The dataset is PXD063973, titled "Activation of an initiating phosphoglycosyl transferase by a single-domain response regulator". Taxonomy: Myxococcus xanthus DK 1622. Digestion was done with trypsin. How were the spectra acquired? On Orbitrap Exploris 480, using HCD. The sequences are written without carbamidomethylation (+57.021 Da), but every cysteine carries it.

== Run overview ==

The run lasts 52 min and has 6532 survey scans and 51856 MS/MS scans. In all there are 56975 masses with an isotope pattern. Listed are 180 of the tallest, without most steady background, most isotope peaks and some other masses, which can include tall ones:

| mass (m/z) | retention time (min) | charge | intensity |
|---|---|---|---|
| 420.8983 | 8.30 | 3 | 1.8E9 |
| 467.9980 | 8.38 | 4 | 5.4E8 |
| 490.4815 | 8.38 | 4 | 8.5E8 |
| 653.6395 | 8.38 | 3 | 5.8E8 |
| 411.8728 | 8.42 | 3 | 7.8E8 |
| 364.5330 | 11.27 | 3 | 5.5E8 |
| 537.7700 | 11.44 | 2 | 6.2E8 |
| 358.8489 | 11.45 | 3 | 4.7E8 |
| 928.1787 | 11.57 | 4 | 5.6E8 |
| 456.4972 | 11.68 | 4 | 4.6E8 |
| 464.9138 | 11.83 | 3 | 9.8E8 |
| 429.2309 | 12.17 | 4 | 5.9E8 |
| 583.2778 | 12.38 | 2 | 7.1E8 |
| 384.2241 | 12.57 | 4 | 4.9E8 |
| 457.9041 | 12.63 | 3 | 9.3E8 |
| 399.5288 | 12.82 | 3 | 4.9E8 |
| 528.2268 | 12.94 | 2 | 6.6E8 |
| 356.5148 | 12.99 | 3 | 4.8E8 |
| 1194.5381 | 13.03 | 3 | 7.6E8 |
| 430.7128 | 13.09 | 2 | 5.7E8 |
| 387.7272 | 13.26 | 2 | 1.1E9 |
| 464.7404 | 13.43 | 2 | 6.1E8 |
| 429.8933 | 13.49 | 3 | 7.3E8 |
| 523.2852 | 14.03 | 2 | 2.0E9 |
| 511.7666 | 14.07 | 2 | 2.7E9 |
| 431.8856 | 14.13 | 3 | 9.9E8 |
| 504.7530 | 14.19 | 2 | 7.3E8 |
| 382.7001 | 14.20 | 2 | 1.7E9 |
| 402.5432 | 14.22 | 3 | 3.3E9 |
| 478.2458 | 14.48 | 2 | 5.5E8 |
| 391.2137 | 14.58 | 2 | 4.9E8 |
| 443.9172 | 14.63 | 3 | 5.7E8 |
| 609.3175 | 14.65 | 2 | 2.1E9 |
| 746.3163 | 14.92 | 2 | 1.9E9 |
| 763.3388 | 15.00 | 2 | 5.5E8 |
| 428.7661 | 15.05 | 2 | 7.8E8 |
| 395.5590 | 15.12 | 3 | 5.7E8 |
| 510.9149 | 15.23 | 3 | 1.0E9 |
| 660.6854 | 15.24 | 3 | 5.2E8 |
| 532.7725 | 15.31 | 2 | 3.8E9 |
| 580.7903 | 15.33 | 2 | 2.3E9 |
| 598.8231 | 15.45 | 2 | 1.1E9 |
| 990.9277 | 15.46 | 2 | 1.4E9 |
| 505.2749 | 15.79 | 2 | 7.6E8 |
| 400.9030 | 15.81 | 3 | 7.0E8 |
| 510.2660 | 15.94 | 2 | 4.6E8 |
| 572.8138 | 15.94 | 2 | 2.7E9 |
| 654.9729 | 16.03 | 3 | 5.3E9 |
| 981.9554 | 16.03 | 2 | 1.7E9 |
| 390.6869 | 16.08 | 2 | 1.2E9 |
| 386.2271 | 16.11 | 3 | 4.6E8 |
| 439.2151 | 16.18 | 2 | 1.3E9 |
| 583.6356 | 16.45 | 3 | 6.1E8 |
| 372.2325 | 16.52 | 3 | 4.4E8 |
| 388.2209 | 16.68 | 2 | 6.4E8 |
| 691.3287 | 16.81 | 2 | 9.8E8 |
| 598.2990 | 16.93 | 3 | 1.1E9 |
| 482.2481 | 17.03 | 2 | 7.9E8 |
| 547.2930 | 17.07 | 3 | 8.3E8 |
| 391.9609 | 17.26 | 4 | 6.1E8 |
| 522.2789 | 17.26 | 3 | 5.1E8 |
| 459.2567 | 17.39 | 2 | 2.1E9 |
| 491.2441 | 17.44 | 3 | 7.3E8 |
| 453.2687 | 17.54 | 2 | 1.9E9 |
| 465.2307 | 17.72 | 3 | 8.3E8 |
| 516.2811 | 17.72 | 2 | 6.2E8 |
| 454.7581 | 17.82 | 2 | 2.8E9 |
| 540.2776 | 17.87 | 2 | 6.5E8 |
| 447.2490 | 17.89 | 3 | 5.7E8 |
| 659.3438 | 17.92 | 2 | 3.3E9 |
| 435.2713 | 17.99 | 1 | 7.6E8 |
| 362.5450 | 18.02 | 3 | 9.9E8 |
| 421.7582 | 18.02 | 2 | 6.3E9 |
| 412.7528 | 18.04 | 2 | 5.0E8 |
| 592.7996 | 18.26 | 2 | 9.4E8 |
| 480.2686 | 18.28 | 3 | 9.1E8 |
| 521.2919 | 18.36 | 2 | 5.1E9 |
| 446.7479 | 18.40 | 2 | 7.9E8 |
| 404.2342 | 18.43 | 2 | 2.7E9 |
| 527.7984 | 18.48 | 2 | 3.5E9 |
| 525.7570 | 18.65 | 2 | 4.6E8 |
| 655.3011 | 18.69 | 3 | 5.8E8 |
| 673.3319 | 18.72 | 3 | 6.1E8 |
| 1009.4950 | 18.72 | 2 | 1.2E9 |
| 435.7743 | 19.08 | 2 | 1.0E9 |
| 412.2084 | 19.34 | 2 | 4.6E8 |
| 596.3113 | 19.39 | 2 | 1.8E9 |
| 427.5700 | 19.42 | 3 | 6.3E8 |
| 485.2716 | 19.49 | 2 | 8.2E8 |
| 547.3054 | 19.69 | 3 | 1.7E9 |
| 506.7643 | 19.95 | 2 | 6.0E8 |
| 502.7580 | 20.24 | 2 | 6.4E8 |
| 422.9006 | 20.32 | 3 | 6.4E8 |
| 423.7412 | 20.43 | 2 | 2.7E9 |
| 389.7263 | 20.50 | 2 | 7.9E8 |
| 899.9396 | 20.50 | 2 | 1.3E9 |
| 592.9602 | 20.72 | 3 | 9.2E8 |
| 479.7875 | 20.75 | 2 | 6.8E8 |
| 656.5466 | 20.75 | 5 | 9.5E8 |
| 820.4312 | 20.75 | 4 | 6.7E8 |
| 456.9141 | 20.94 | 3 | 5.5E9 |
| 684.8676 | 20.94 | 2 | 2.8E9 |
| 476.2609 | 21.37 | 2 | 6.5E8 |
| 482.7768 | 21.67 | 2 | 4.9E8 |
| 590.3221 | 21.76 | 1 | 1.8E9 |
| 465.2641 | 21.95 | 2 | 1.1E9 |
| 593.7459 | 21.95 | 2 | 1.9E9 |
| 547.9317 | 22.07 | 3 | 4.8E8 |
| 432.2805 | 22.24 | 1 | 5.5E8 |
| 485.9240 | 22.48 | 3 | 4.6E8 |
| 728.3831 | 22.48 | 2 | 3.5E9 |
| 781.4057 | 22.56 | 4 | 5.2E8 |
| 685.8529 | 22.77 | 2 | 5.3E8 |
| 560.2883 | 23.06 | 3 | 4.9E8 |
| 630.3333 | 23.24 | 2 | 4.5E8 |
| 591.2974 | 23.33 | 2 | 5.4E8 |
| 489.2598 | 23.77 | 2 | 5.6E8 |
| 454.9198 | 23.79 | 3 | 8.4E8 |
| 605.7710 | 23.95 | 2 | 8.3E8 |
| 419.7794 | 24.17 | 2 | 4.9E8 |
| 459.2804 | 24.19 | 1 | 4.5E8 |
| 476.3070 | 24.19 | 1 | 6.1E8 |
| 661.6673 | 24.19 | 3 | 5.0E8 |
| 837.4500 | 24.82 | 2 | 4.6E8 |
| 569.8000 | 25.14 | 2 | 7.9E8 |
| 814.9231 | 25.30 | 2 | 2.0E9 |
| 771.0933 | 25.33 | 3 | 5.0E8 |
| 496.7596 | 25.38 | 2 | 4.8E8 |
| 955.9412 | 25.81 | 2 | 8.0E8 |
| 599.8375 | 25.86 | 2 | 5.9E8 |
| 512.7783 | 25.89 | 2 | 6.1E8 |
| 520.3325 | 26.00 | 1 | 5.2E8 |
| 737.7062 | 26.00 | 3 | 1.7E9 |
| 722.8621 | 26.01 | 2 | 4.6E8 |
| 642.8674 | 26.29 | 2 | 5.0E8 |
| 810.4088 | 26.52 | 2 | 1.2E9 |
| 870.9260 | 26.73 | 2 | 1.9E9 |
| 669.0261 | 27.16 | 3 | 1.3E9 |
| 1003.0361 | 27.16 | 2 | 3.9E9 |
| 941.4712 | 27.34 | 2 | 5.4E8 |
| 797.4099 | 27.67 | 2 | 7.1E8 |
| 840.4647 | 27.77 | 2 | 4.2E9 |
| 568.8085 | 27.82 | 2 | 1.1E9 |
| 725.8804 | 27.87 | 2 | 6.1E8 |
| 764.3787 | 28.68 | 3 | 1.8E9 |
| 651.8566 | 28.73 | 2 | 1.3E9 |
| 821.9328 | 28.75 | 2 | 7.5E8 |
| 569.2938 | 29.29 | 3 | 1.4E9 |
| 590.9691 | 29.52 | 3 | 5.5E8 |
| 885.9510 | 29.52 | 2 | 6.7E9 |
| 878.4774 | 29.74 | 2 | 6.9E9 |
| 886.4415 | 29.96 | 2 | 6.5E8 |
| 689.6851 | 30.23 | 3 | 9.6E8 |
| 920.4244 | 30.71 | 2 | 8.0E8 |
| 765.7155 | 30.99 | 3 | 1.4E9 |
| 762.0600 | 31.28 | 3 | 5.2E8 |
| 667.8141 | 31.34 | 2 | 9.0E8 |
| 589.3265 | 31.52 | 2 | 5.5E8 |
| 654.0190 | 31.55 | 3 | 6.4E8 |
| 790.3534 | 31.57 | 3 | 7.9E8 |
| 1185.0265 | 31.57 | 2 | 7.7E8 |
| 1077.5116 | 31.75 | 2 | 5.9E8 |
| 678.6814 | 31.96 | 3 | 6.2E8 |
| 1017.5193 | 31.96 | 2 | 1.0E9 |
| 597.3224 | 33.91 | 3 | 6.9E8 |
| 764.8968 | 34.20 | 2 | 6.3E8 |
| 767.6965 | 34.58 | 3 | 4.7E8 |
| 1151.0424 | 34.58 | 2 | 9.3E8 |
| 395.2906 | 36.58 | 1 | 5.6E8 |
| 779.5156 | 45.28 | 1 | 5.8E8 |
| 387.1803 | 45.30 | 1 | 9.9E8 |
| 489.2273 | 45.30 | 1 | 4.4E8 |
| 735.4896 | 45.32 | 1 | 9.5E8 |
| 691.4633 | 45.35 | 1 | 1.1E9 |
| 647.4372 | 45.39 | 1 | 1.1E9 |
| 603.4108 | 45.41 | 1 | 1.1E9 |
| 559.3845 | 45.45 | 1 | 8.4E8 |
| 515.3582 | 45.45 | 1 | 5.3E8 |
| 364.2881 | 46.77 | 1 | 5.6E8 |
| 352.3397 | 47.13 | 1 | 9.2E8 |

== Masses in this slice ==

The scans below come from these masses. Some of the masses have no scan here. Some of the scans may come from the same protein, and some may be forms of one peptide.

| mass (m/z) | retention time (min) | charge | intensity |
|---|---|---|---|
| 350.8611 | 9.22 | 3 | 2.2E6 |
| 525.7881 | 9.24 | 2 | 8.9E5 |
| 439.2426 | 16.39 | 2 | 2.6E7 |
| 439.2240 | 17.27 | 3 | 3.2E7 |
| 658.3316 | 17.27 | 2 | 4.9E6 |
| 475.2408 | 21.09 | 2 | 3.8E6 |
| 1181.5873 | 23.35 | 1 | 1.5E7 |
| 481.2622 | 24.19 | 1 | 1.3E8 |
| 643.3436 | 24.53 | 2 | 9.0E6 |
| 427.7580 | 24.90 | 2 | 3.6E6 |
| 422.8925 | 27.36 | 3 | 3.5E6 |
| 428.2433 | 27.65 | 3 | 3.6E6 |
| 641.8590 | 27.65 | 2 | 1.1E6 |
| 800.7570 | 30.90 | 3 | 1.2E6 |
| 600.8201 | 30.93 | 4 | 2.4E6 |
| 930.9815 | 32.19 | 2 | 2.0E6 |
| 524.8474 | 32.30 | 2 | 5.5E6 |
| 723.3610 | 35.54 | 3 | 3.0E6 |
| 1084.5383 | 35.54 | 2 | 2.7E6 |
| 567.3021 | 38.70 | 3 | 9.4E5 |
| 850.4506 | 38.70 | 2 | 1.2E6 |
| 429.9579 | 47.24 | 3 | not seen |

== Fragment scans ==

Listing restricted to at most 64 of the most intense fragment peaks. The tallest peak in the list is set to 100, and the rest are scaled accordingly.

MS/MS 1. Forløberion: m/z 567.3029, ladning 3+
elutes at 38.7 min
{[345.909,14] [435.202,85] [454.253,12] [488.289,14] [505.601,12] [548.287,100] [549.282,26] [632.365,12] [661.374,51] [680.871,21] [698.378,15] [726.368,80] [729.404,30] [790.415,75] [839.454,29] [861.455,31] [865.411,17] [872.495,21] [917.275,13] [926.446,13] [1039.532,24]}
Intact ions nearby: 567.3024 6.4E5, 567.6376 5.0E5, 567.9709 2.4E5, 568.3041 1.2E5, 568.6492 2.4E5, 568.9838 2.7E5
Peptide: LPVSEAELAELIMER
Est. probability: 90%
Other contenders: -
What each peak is:
548.287  y4
435.202  y3
726.368  b7
790.415  y6
661.374  y5
861.455  y7
839.454  b8
1039.532  b10
698.378  a7

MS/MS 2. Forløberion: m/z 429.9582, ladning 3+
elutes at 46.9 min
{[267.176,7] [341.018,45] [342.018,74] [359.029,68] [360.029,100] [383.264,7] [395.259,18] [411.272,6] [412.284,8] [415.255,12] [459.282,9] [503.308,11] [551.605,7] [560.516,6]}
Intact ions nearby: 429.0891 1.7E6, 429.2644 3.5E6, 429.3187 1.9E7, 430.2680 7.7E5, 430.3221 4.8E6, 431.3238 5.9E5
Peptide: none found

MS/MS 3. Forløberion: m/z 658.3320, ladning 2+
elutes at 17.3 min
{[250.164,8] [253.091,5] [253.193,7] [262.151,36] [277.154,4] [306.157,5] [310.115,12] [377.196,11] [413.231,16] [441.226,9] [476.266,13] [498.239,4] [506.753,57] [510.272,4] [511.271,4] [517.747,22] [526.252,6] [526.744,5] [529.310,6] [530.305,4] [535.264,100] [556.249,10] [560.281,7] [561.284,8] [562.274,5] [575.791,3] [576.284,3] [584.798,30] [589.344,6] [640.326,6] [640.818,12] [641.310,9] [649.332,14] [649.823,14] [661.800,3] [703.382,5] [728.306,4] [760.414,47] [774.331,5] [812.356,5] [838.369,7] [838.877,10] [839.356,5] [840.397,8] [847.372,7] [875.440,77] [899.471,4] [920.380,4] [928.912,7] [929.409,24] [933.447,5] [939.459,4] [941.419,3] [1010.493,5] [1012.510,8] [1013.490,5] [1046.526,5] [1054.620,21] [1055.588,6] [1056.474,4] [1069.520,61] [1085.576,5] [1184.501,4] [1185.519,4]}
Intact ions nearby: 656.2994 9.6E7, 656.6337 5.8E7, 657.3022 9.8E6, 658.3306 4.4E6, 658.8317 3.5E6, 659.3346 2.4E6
Peptide: FVGHDGNIVAMR
Est. probability: 99%
Other contenders: -
What each peak is:
535.264  y10²⁺
875.440  y8
1069.520  y10
506.753  y9²⁺
760.414  y7
584.798  y11²⁺
413.231  a4
649.332  precursor-H2O²⁺
649.823  precursor-NH3²⁺
476.266  y4
310.115  internal GHD
377.196  y3
556.249  b5
441.226  b4
1012.510  y9
840.397  b8
526.252  y10-H2O²⁺
589.344  y5
703.382  y6
306.157  y2
1010.493  b10
562.274  b11-H2O²⁺
253.091  internal HD
526.744  y10-NH3²⁺
939.459  b9
498.239  y9-NH3²⁺
576.284  y11-NH3²⁺
575.791  y11-H2O²⁺

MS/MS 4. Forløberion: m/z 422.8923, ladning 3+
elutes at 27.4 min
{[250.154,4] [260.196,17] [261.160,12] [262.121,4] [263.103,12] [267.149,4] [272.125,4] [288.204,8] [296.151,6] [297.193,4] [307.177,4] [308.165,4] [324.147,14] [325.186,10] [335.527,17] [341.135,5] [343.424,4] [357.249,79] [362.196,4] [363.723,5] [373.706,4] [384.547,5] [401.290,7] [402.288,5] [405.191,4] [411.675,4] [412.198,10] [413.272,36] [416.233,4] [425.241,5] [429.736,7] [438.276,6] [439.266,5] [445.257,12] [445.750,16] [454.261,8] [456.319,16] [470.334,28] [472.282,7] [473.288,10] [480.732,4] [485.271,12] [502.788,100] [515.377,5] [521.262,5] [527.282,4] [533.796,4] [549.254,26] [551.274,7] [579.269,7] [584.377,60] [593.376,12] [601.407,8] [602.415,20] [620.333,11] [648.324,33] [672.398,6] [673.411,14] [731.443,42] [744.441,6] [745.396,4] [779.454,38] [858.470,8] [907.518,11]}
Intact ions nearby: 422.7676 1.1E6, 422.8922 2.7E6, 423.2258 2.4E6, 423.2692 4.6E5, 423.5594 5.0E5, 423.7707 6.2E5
Peptide: no peptide assigned

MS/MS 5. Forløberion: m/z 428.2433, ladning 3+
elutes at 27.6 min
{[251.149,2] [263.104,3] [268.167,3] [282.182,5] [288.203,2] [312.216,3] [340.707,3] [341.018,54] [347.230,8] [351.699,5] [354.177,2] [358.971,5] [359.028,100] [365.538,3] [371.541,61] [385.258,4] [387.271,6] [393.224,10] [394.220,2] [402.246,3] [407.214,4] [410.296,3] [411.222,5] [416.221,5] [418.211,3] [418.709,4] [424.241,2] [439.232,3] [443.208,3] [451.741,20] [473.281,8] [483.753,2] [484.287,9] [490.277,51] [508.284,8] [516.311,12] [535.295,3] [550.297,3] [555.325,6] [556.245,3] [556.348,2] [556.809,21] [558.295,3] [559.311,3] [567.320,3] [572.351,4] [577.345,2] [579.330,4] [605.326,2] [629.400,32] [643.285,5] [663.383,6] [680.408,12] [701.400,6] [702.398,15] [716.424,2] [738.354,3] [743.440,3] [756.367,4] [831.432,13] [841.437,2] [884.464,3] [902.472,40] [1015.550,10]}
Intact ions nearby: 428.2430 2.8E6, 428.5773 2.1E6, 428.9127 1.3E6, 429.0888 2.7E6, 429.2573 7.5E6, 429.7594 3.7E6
Peptide: GLPIAEFAHSIK
Est. probability: 99%
Other contenders: -
What each peak is:
371.541  y10³⁺
902.472  y8
556.809  y10²⁺
451.741  y8²⁺
702.398  y6
831.432  y7
1015.550  y9
484.287  y4
508.284  y9²⁺
347.230  y3
555.325  y5
282.182  internal PIA
416.221  y7²⁺
351.699  y6²⁺
411.222  internal PIAE
407.214  y7-H2O²⁺
558.295  internal PIAEF
884.464  y8-H2O
268.167  b3

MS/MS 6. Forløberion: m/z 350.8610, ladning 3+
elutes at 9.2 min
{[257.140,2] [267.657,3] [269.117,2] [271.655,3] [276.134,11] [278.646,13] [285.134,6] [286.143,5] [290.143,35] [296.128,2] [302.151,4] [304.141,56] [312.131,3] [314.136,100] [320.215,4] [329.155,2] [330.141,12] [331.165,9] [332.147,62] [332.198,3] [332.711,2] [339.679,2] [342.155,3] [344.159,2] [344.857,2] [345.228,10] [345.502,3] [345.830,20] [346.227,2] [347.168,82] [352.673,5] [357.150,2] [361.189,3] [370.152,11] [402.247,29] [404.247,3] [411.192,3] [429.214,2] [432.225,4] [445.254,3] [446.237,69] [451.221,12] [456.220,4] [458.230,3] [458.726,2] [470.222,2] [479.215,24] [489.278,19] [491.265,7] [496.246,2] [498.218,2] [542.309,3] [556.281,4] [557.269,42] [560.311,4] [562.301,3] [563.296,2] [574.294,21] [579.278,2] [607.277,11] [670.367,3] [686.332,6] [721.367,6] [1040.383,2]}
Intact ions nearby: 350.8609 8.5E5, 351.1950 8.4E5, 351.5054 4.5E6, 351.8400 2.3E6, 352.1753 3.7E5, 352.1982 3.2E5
Peptide: SKFGAASGVAR
Est. probability: 90%
Other contenders: -
What each peak is:
402.247  y4
489.278  y5
345.228  y3
491.265  b5
560.311  y6
271.655  y6-H2O²⁺
670.367  y8-H2O
562.301  b6
542.309  y6-H2O
344.857  precursor-H2O³⁺

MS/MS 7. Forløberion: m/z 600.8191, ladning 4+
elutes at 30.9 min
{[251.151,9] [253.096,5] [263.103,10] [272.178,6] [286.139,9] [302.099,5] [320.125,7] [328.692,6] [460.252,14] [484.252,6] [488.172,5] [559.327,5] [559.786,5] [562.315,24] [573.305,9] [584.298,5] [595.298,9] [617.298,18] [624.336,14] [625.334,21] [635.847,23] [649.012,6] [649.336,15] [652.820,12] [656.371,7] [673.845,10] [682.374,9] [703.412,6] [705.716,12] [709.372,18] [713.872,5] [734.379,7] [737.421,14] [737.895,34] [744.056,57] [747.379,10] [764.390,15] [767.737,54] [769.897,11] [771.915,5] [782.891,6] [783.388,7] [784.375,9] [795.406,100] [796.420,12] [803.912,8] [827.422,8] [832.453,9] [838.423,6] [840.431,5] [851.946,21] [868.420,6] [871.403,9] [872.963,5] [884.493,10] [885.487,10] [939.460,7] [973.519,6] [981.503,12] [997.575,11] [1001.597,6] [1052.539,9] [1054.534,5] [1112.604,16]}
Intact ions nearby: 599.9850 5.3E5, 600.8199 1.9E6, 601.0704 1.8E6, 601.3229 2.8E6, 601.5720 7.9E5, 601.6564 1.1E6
Peptide: VADAVARPEEIHDLFLYASGVK
Est. probability: 99%
Other contenders: -
What each peak is:
744.056  y20³⁺
767.737  y21³⁺
625.334  y11²⁺
1112.604  y10
624.336  y6
737.421  y7
705.716  y19³⁺
997.575  y9
884.493  y8
573.305  y15³⁺
286.139  b3
649.012  y17³⁺

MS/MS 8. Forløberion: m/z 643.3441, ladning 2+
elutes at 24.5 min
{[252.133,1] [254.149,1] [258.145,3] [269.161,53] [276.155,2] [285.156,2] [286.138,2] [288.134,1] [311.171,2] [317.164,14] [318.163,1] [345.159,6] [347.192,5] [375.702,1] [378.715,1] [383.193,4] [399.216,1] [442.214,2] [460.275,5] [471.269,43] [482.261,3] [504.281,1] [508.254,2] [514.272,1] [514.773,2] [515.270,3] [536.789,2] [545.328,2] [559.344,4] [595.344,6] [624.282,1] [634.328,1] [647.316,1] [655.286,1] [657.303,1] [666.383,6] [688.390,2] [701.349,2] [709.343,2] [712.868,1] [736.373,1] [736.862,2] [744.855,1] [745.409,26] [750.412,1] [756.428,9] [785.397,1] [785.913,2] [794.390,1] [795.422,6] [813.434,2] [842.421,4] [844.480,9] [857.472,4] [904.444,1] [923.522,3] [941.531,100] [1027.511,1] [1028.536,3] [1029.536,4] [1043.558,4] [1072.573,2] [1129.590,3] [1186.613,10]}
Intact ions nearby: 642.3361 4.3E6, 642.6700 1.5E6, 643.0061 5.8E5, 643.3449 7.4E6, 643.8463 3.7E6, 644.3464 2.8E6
Peptide: VGGMPVGEVLAEK
Est. probability: 99%
Other contenders: -
What each peak is:
941.531  y9
471.269  y9²⁺
745.409  y7
317.164  a4
1186.613  y12
844.480  y8
345.159  b4
595.344  internal PVGEVL
347.192  y3
460.275  y4
383.193  internal PVGE
559.344  y5
482.261  internal PVGEV
1129.590  y11
923.522  y9-H2O
258.145  y2-H2O
276.155  y2
536.789  y10²⁺
286.138  internal VGE
442.214  b5
688.390  y6
1072.573  y10
254.149  internal PVG

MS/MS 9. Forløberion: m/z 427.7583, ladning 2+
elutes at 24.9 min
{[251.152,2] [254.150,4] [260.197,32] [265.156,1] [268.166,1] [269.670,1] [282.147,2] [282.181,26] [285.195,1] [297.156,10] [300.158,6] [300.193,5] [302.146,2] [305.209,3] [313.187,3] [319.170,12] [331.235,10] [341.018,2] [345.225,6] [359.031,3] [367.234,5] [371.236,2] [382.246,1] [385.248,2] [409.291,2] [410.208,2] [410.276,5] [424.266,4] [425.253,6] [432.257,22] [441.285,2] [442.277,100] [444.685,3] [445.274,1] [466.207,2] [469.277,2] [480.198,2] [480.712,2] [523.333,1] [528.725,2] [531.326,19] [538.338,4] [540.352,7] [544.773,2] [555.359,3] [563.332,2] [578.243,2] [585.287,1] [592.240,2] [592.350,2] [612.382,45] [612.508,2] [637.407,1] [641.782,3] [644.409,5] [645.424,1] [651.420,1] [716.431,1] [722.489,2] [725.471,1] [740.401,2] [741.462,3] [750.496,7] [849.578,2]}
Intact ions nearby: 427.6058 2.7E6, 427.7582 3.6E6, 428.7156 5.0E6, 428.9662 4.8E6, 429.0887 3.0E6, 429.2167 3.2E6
Peptide: ELGLPLGR
Est. probability: 90%
Other contenders: -
What each peak is:
442.277  y4
612.382  y6
345.225  y3
425.253  y4-NH3
300.158  b3
424.266  y4-H2O
538.338  y5-NH3
555.359  y5
282.147  b3-H2O
725.471  y7
268.166  internal GLP
269.670  y5-NH3²⁺
Probably co-isolated: VKVNVPLVLSGR, charge 3, m/z 427.61; its peaks: y4 432.257, b4 441.285, y5 531.326, b5 540.352, b6 637.407, y6 644.409, y7 741.462

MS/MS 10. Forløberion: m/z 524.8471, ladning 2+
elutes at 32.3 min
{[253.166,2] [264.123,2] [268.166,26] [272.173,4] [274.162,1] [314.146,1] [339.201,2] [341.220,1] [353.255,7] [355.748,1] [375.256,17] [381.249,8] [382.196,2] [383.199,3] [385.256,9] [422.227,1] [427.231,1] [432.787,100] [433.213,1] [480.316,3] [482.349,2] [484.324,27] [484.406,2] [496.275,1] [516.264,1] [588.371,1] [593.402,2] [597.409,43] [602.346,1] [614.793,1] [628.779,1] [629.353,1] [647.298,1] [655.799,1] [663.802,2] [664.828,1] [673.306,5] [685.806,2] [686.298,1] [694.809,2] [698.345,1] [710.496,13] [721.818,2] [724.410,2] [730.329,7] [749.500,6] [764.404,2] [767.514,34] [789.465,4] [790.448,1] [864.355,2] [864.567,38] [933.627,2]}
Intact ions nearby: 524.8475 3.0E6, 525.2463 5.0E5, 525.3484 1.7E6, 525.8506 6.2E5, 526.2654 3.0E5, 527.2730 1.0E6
Peptide: AIPGIIVLRP
Est. probability: 99%
Other contenders: -
What each peak is:
432.787  y8²⁺
597.409  y5
864.567  y8
767.514  y7
484.324  y4
268.166  internal IPG
710.496  y6
385.256  y3
381.249  internal IPGI
272.173  y2
480.316  internal PGIIV
933.627  b9
482.349  internal IVLR
339.201  b4
593.402  internal PGIIVL
355.748  y6²⁺

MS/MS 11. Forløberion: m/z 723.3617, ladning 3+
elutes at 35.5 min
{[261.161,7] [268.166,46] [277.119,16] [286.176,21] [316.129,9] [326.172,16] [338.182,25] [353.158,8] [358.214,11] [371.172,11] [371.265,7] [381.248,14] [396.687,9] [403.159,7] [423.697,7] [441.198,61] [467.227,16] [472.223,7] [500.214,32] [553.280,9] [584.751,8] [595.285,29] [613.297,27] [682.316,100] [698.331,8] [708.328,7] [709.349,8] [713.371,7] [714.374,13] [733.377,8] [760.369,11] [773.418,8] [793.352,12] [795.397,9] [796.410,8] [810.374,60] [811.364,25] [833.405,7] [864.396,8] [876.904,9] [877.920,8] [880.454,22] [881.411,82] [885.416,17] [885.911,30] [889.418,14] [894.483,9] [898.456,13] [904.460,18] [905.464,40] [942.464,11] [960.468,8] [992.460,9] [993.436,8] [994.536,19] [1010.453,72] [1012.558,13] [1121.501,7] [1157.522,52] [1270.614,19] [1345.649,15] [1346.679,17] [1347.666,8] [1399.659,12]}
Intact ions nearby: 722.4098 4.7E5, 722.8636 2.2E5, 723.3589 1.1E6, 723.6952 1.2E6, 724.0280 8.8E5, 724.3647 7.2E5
Peptide: VVSLPSWELFEAQSQEYR
Est. probability: 99%
Other contenders: -
What each peak is:
682.316  y5
881.411  y7
1010.453  y8
810.374  y6
1157.522  y9
268.166  b3-H2O
500.214  internal PSWE
885.911  y14²⁺ 13C
595.285  y4
613.297  internal PSWEL
338.182  y2
880.454  b8-H2O
286.176  b3
1270.614  y10
885.416  y14²⁺
467.227  y3
277.119  internal FE
381.248  b4-H2O
898.456  b8
1399.659  y11
760.369  internal PSWELF
371.172  internal PSW
876.904  y14-NH3²⁺
396.687  y6-H2O²⁺
316.129  internal WE
353.158  internal PSW-H2O
864.396  y7-NH3
993.436  y8-NH3
403.159  internal SWE
261.161  internal LF

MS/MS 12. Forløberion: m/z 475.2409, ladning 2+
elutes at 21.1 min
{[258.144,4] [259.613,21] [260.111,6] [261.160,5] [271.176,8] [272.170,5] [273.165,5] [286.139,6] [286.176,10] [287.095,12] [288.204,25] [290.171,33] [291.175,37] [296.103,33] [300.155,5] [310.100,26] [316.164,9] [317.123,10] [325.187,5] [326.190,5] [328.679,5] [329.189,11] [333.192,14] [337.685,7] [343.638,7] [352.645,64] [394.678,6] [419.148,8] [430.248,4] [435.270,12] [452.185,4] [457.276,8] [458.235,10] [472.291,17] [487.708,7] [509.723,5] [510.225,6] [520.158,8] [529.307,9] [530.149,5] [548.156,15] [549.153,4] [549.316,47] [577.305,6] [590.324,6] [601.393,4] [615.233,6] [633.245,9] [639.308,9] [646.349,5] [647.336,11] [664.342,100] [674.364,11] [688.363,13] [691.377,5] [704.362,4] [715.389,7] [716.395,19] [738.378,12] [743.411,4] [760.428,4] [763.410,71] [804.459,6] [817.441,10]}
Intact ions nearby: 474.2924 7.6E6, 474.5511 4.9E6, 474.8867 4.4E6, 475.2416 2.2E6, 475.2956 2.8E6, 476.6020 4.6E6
Peptide: GEVDNFLR
Est. probability: 99%
Other contenders: -
What each peak is:
664.342  y5
763.410  y6
549.316  y4
288.204  y2
435.270  y3
271.176  y2-NH3
286.139  b3
258.144  a3

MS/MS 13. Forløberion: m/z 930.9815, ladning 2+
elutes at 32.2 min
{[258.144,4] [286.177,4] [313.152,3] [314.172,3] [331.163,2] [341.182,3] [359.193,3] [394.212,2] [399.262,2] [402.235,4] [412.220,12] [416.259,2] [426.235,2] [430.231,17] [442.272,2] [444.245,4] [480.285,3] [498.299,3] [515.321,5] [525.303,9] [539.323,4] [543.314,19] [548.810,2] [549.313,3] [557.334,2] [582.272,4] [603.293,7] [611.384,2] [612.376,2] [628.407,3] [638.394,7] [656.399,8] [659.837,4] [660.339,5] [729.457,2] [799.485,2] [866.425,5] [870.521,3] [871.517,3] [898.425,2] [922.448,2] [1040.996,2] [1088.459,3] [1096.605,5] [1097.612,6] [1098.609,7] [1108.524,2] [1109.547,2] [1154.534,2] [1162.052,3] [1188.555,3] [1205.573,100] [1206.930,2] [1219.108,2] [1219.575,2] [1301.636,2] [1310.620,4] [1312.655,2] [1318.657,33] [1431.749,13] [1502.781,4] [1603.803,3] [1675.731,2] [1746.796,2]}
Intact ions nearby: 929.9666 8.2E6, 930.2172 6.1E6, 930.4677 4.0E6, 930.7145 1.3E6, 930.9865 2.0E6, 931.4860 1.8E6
Peptide: TGVTAILPNQGNIFMER
Est. probability: 99%
Other contenders: -
What each peak is:
1205.573  y10
1318.657  y11
543.314  b6
430.231  b5
1431.749  y12
412.220  b5-H2O
525.303  b6-H2O
656.399  b7
638.394  b7-H2O
603.293  y10²⁺
866.425  y7
660.339  y11²⁺ 13C
515.321  a6
286.177  internal TAI
582.272  y4
258.144  b3
659.837  y11²⁺
402.235  a5
1502.781  y13
359.193  b4
628.407  a7
341.182  b4-H2O
1188.555  y10-NH3
1108.524  y9
1301.636  y11-NH3
399.262  internal TAIL
Probably co-isolated: AIEVDPTEAEAHRDAALCQLELGEPEAAAQLLQR, charge 4, m/z 929.46; its peaks: b3 314.172, y3 416.259, y7 799.485, y8 870.521, y10 1096.605

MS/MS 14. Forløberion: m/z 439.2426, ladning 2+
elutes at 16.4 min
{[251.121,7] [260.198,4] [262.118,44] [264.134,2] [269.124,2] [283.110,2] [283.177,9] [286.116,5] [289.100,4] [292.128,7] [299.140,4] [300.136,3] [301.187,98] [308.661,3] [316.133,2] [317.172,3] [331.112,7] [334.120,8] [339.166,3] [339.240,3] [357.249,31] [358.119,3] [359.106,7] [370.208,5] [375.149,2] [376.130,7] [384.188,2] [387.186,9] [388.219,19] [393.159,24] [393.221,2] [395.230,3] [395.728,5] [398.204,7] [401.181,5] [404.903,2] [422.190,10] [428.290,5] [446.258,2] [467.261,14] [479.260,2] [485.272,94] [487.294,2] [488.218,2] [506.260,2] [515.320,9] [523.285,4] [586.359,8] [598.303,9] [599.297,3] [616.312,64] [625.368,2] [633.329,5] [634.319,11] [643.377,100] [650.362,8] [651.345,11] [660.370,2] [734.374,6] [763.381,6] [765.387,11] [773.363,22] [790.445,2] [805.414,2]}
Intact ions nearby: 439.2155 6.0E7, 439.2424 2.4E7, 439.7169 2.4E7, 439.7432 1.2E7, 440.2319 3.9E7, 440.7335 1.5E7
Peptide: SFGASAPLK
Est. probability: 50%
Other contenders: SFGASAPIK (50%)
What each peak is under the best match:
643.377  y7
357.249  y3
515.320  y5
586.359  y6
292.128  b3
395.728  y8²⁺
428.290  y4
260.198  y2
339.240  y3-H2O
625.368  y7-H2O
790.445  y8
264.134  a3
Probably co-isolated: NFMPSPGK, charge 2, m/z 439.21; its peaks: b2 262.118, y3 301.187, y4 388.219, b3 393.159, y5 485.272, y6 616.312, y7 763.381

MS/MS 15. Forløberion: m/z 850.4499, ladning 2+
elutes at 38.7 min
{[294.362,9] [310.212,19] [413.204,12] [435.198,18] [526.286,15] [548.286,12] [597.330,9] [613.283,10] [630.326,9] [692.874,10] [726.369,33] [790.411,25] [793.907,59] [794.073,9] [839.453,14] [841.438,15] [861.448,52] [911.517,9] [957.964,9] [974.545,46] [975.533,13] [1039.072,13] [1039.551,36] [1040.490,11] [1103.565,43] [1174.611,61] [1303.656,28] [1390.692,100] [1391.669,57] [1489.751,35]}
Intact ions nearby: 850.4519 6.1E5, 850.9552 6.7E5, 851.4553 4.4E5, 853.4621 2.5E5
The same neutral mass as scan 1, at another charge and at about the same time. Recurring here: that scan's b7, b8, y3, y4, y6 and y7.
Peptide: LPVSEAELAELIMER
Est. probability: 99%
Other contenders: -
What each peak is:
1390.692  y12
1174.611  y10
793.907  y14²⁺
861.448  y7
974.545  y8
1103.565  y9
1489.751  y13
726.369  b7
1303.656  y11
790.411  y6
310.212  b3
435.198  y3
526.286  b5
841.438  precursor-H2O²⁺
839.453  b8
548.286  y4
413.204  internal PVSE
613.283  internal PVSEAE
597.330  b6

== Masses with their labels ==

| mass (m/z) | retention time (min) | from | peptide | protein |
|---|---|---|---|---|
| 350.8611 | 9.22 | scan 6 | SKFGAASGVAR | tkt |
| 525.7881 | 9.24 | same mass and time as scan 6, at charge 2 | SKFGAASGVAR | tkt |
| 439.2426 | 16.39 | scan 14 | SFGASAPLK (I or L uncertain) | tkt |
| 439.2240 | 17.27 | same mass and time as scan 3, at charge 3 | FVGHDGNIVAMR | tkt |
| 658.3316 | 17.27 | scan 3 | FVGHDGNIVAMR | tkt |
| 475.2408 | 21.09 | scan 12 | GEVDNFLR | TIGR04552 family protein (Q1D2V7) |
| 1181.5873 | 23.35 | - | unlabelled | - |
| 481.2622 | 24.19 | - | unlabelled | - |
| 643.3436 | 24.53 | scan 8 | VGGMPVGEVLAEK | dmpA |
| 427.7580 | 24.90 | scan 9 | ELGLPLGR | dmpA |
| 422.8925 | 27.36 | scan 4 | unlabelled | - |
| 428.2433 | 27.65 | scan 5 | GLPIAEFAHSIK | TIGR04552 family protein (Q1D2V7) |
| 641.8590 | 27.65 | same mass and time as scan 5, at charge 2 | GLPIAEFAHSIK | TIGR04552 family protein (Q1D2V7) |
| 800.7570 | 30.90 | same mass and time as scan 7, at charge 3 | VADAVARPEEIHDLFLYASGVK | TIGR04552 family protein (Q1D2V7) |
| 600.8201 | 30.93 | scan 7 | VADAVARPEEIHDLFLYASGVK | TIGR04552 family protein (Q1D2V7) |
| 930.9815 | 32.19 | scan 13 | TGVTAILPNQGNIFMER | dmpA |
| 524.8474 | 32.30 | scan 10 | AIPGIIVLRP | tkt |
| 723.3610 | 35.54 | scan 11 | VVSLPSWELFEAQSQEYR | tkt |
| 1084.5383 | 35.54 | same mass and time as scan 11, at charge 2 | VVSLPSWELFEAQSQEYR | tkt |
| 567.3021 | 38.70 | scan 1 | LPVSEAELAELIMER | TIGR04552 family protein (Q1D2V7) |
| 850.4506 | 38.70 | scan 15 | LPVSEAELAELIMER | TIGR04552 family protein (Q1D2V7) |
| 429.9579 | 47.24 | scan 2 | unlabelled | - |

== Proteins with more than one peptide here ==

- Scans 1, 5, 7, 12 and 15: 4 peptides of TIGR04552 family protein (MXAN_4858, Q1D2V7). These scans cover residues 73-80, 114-135, 166-180 and 192-203 of its 389 residues.
- Scans 3, 6, 10, 11 and 14: 5 peptides of Transketolase (tkt, Q1CVV7). These scans cover residues 499-508, 544-554, 597-614 and 639-659 of its 687 residues.
- Scans 8, 9 and 13: 3 peptides of D-aminopeptidase (dmpA, Q1D4Z9). These scans cover residues 16-23, 61-77 and 229-241 of its 450 residues.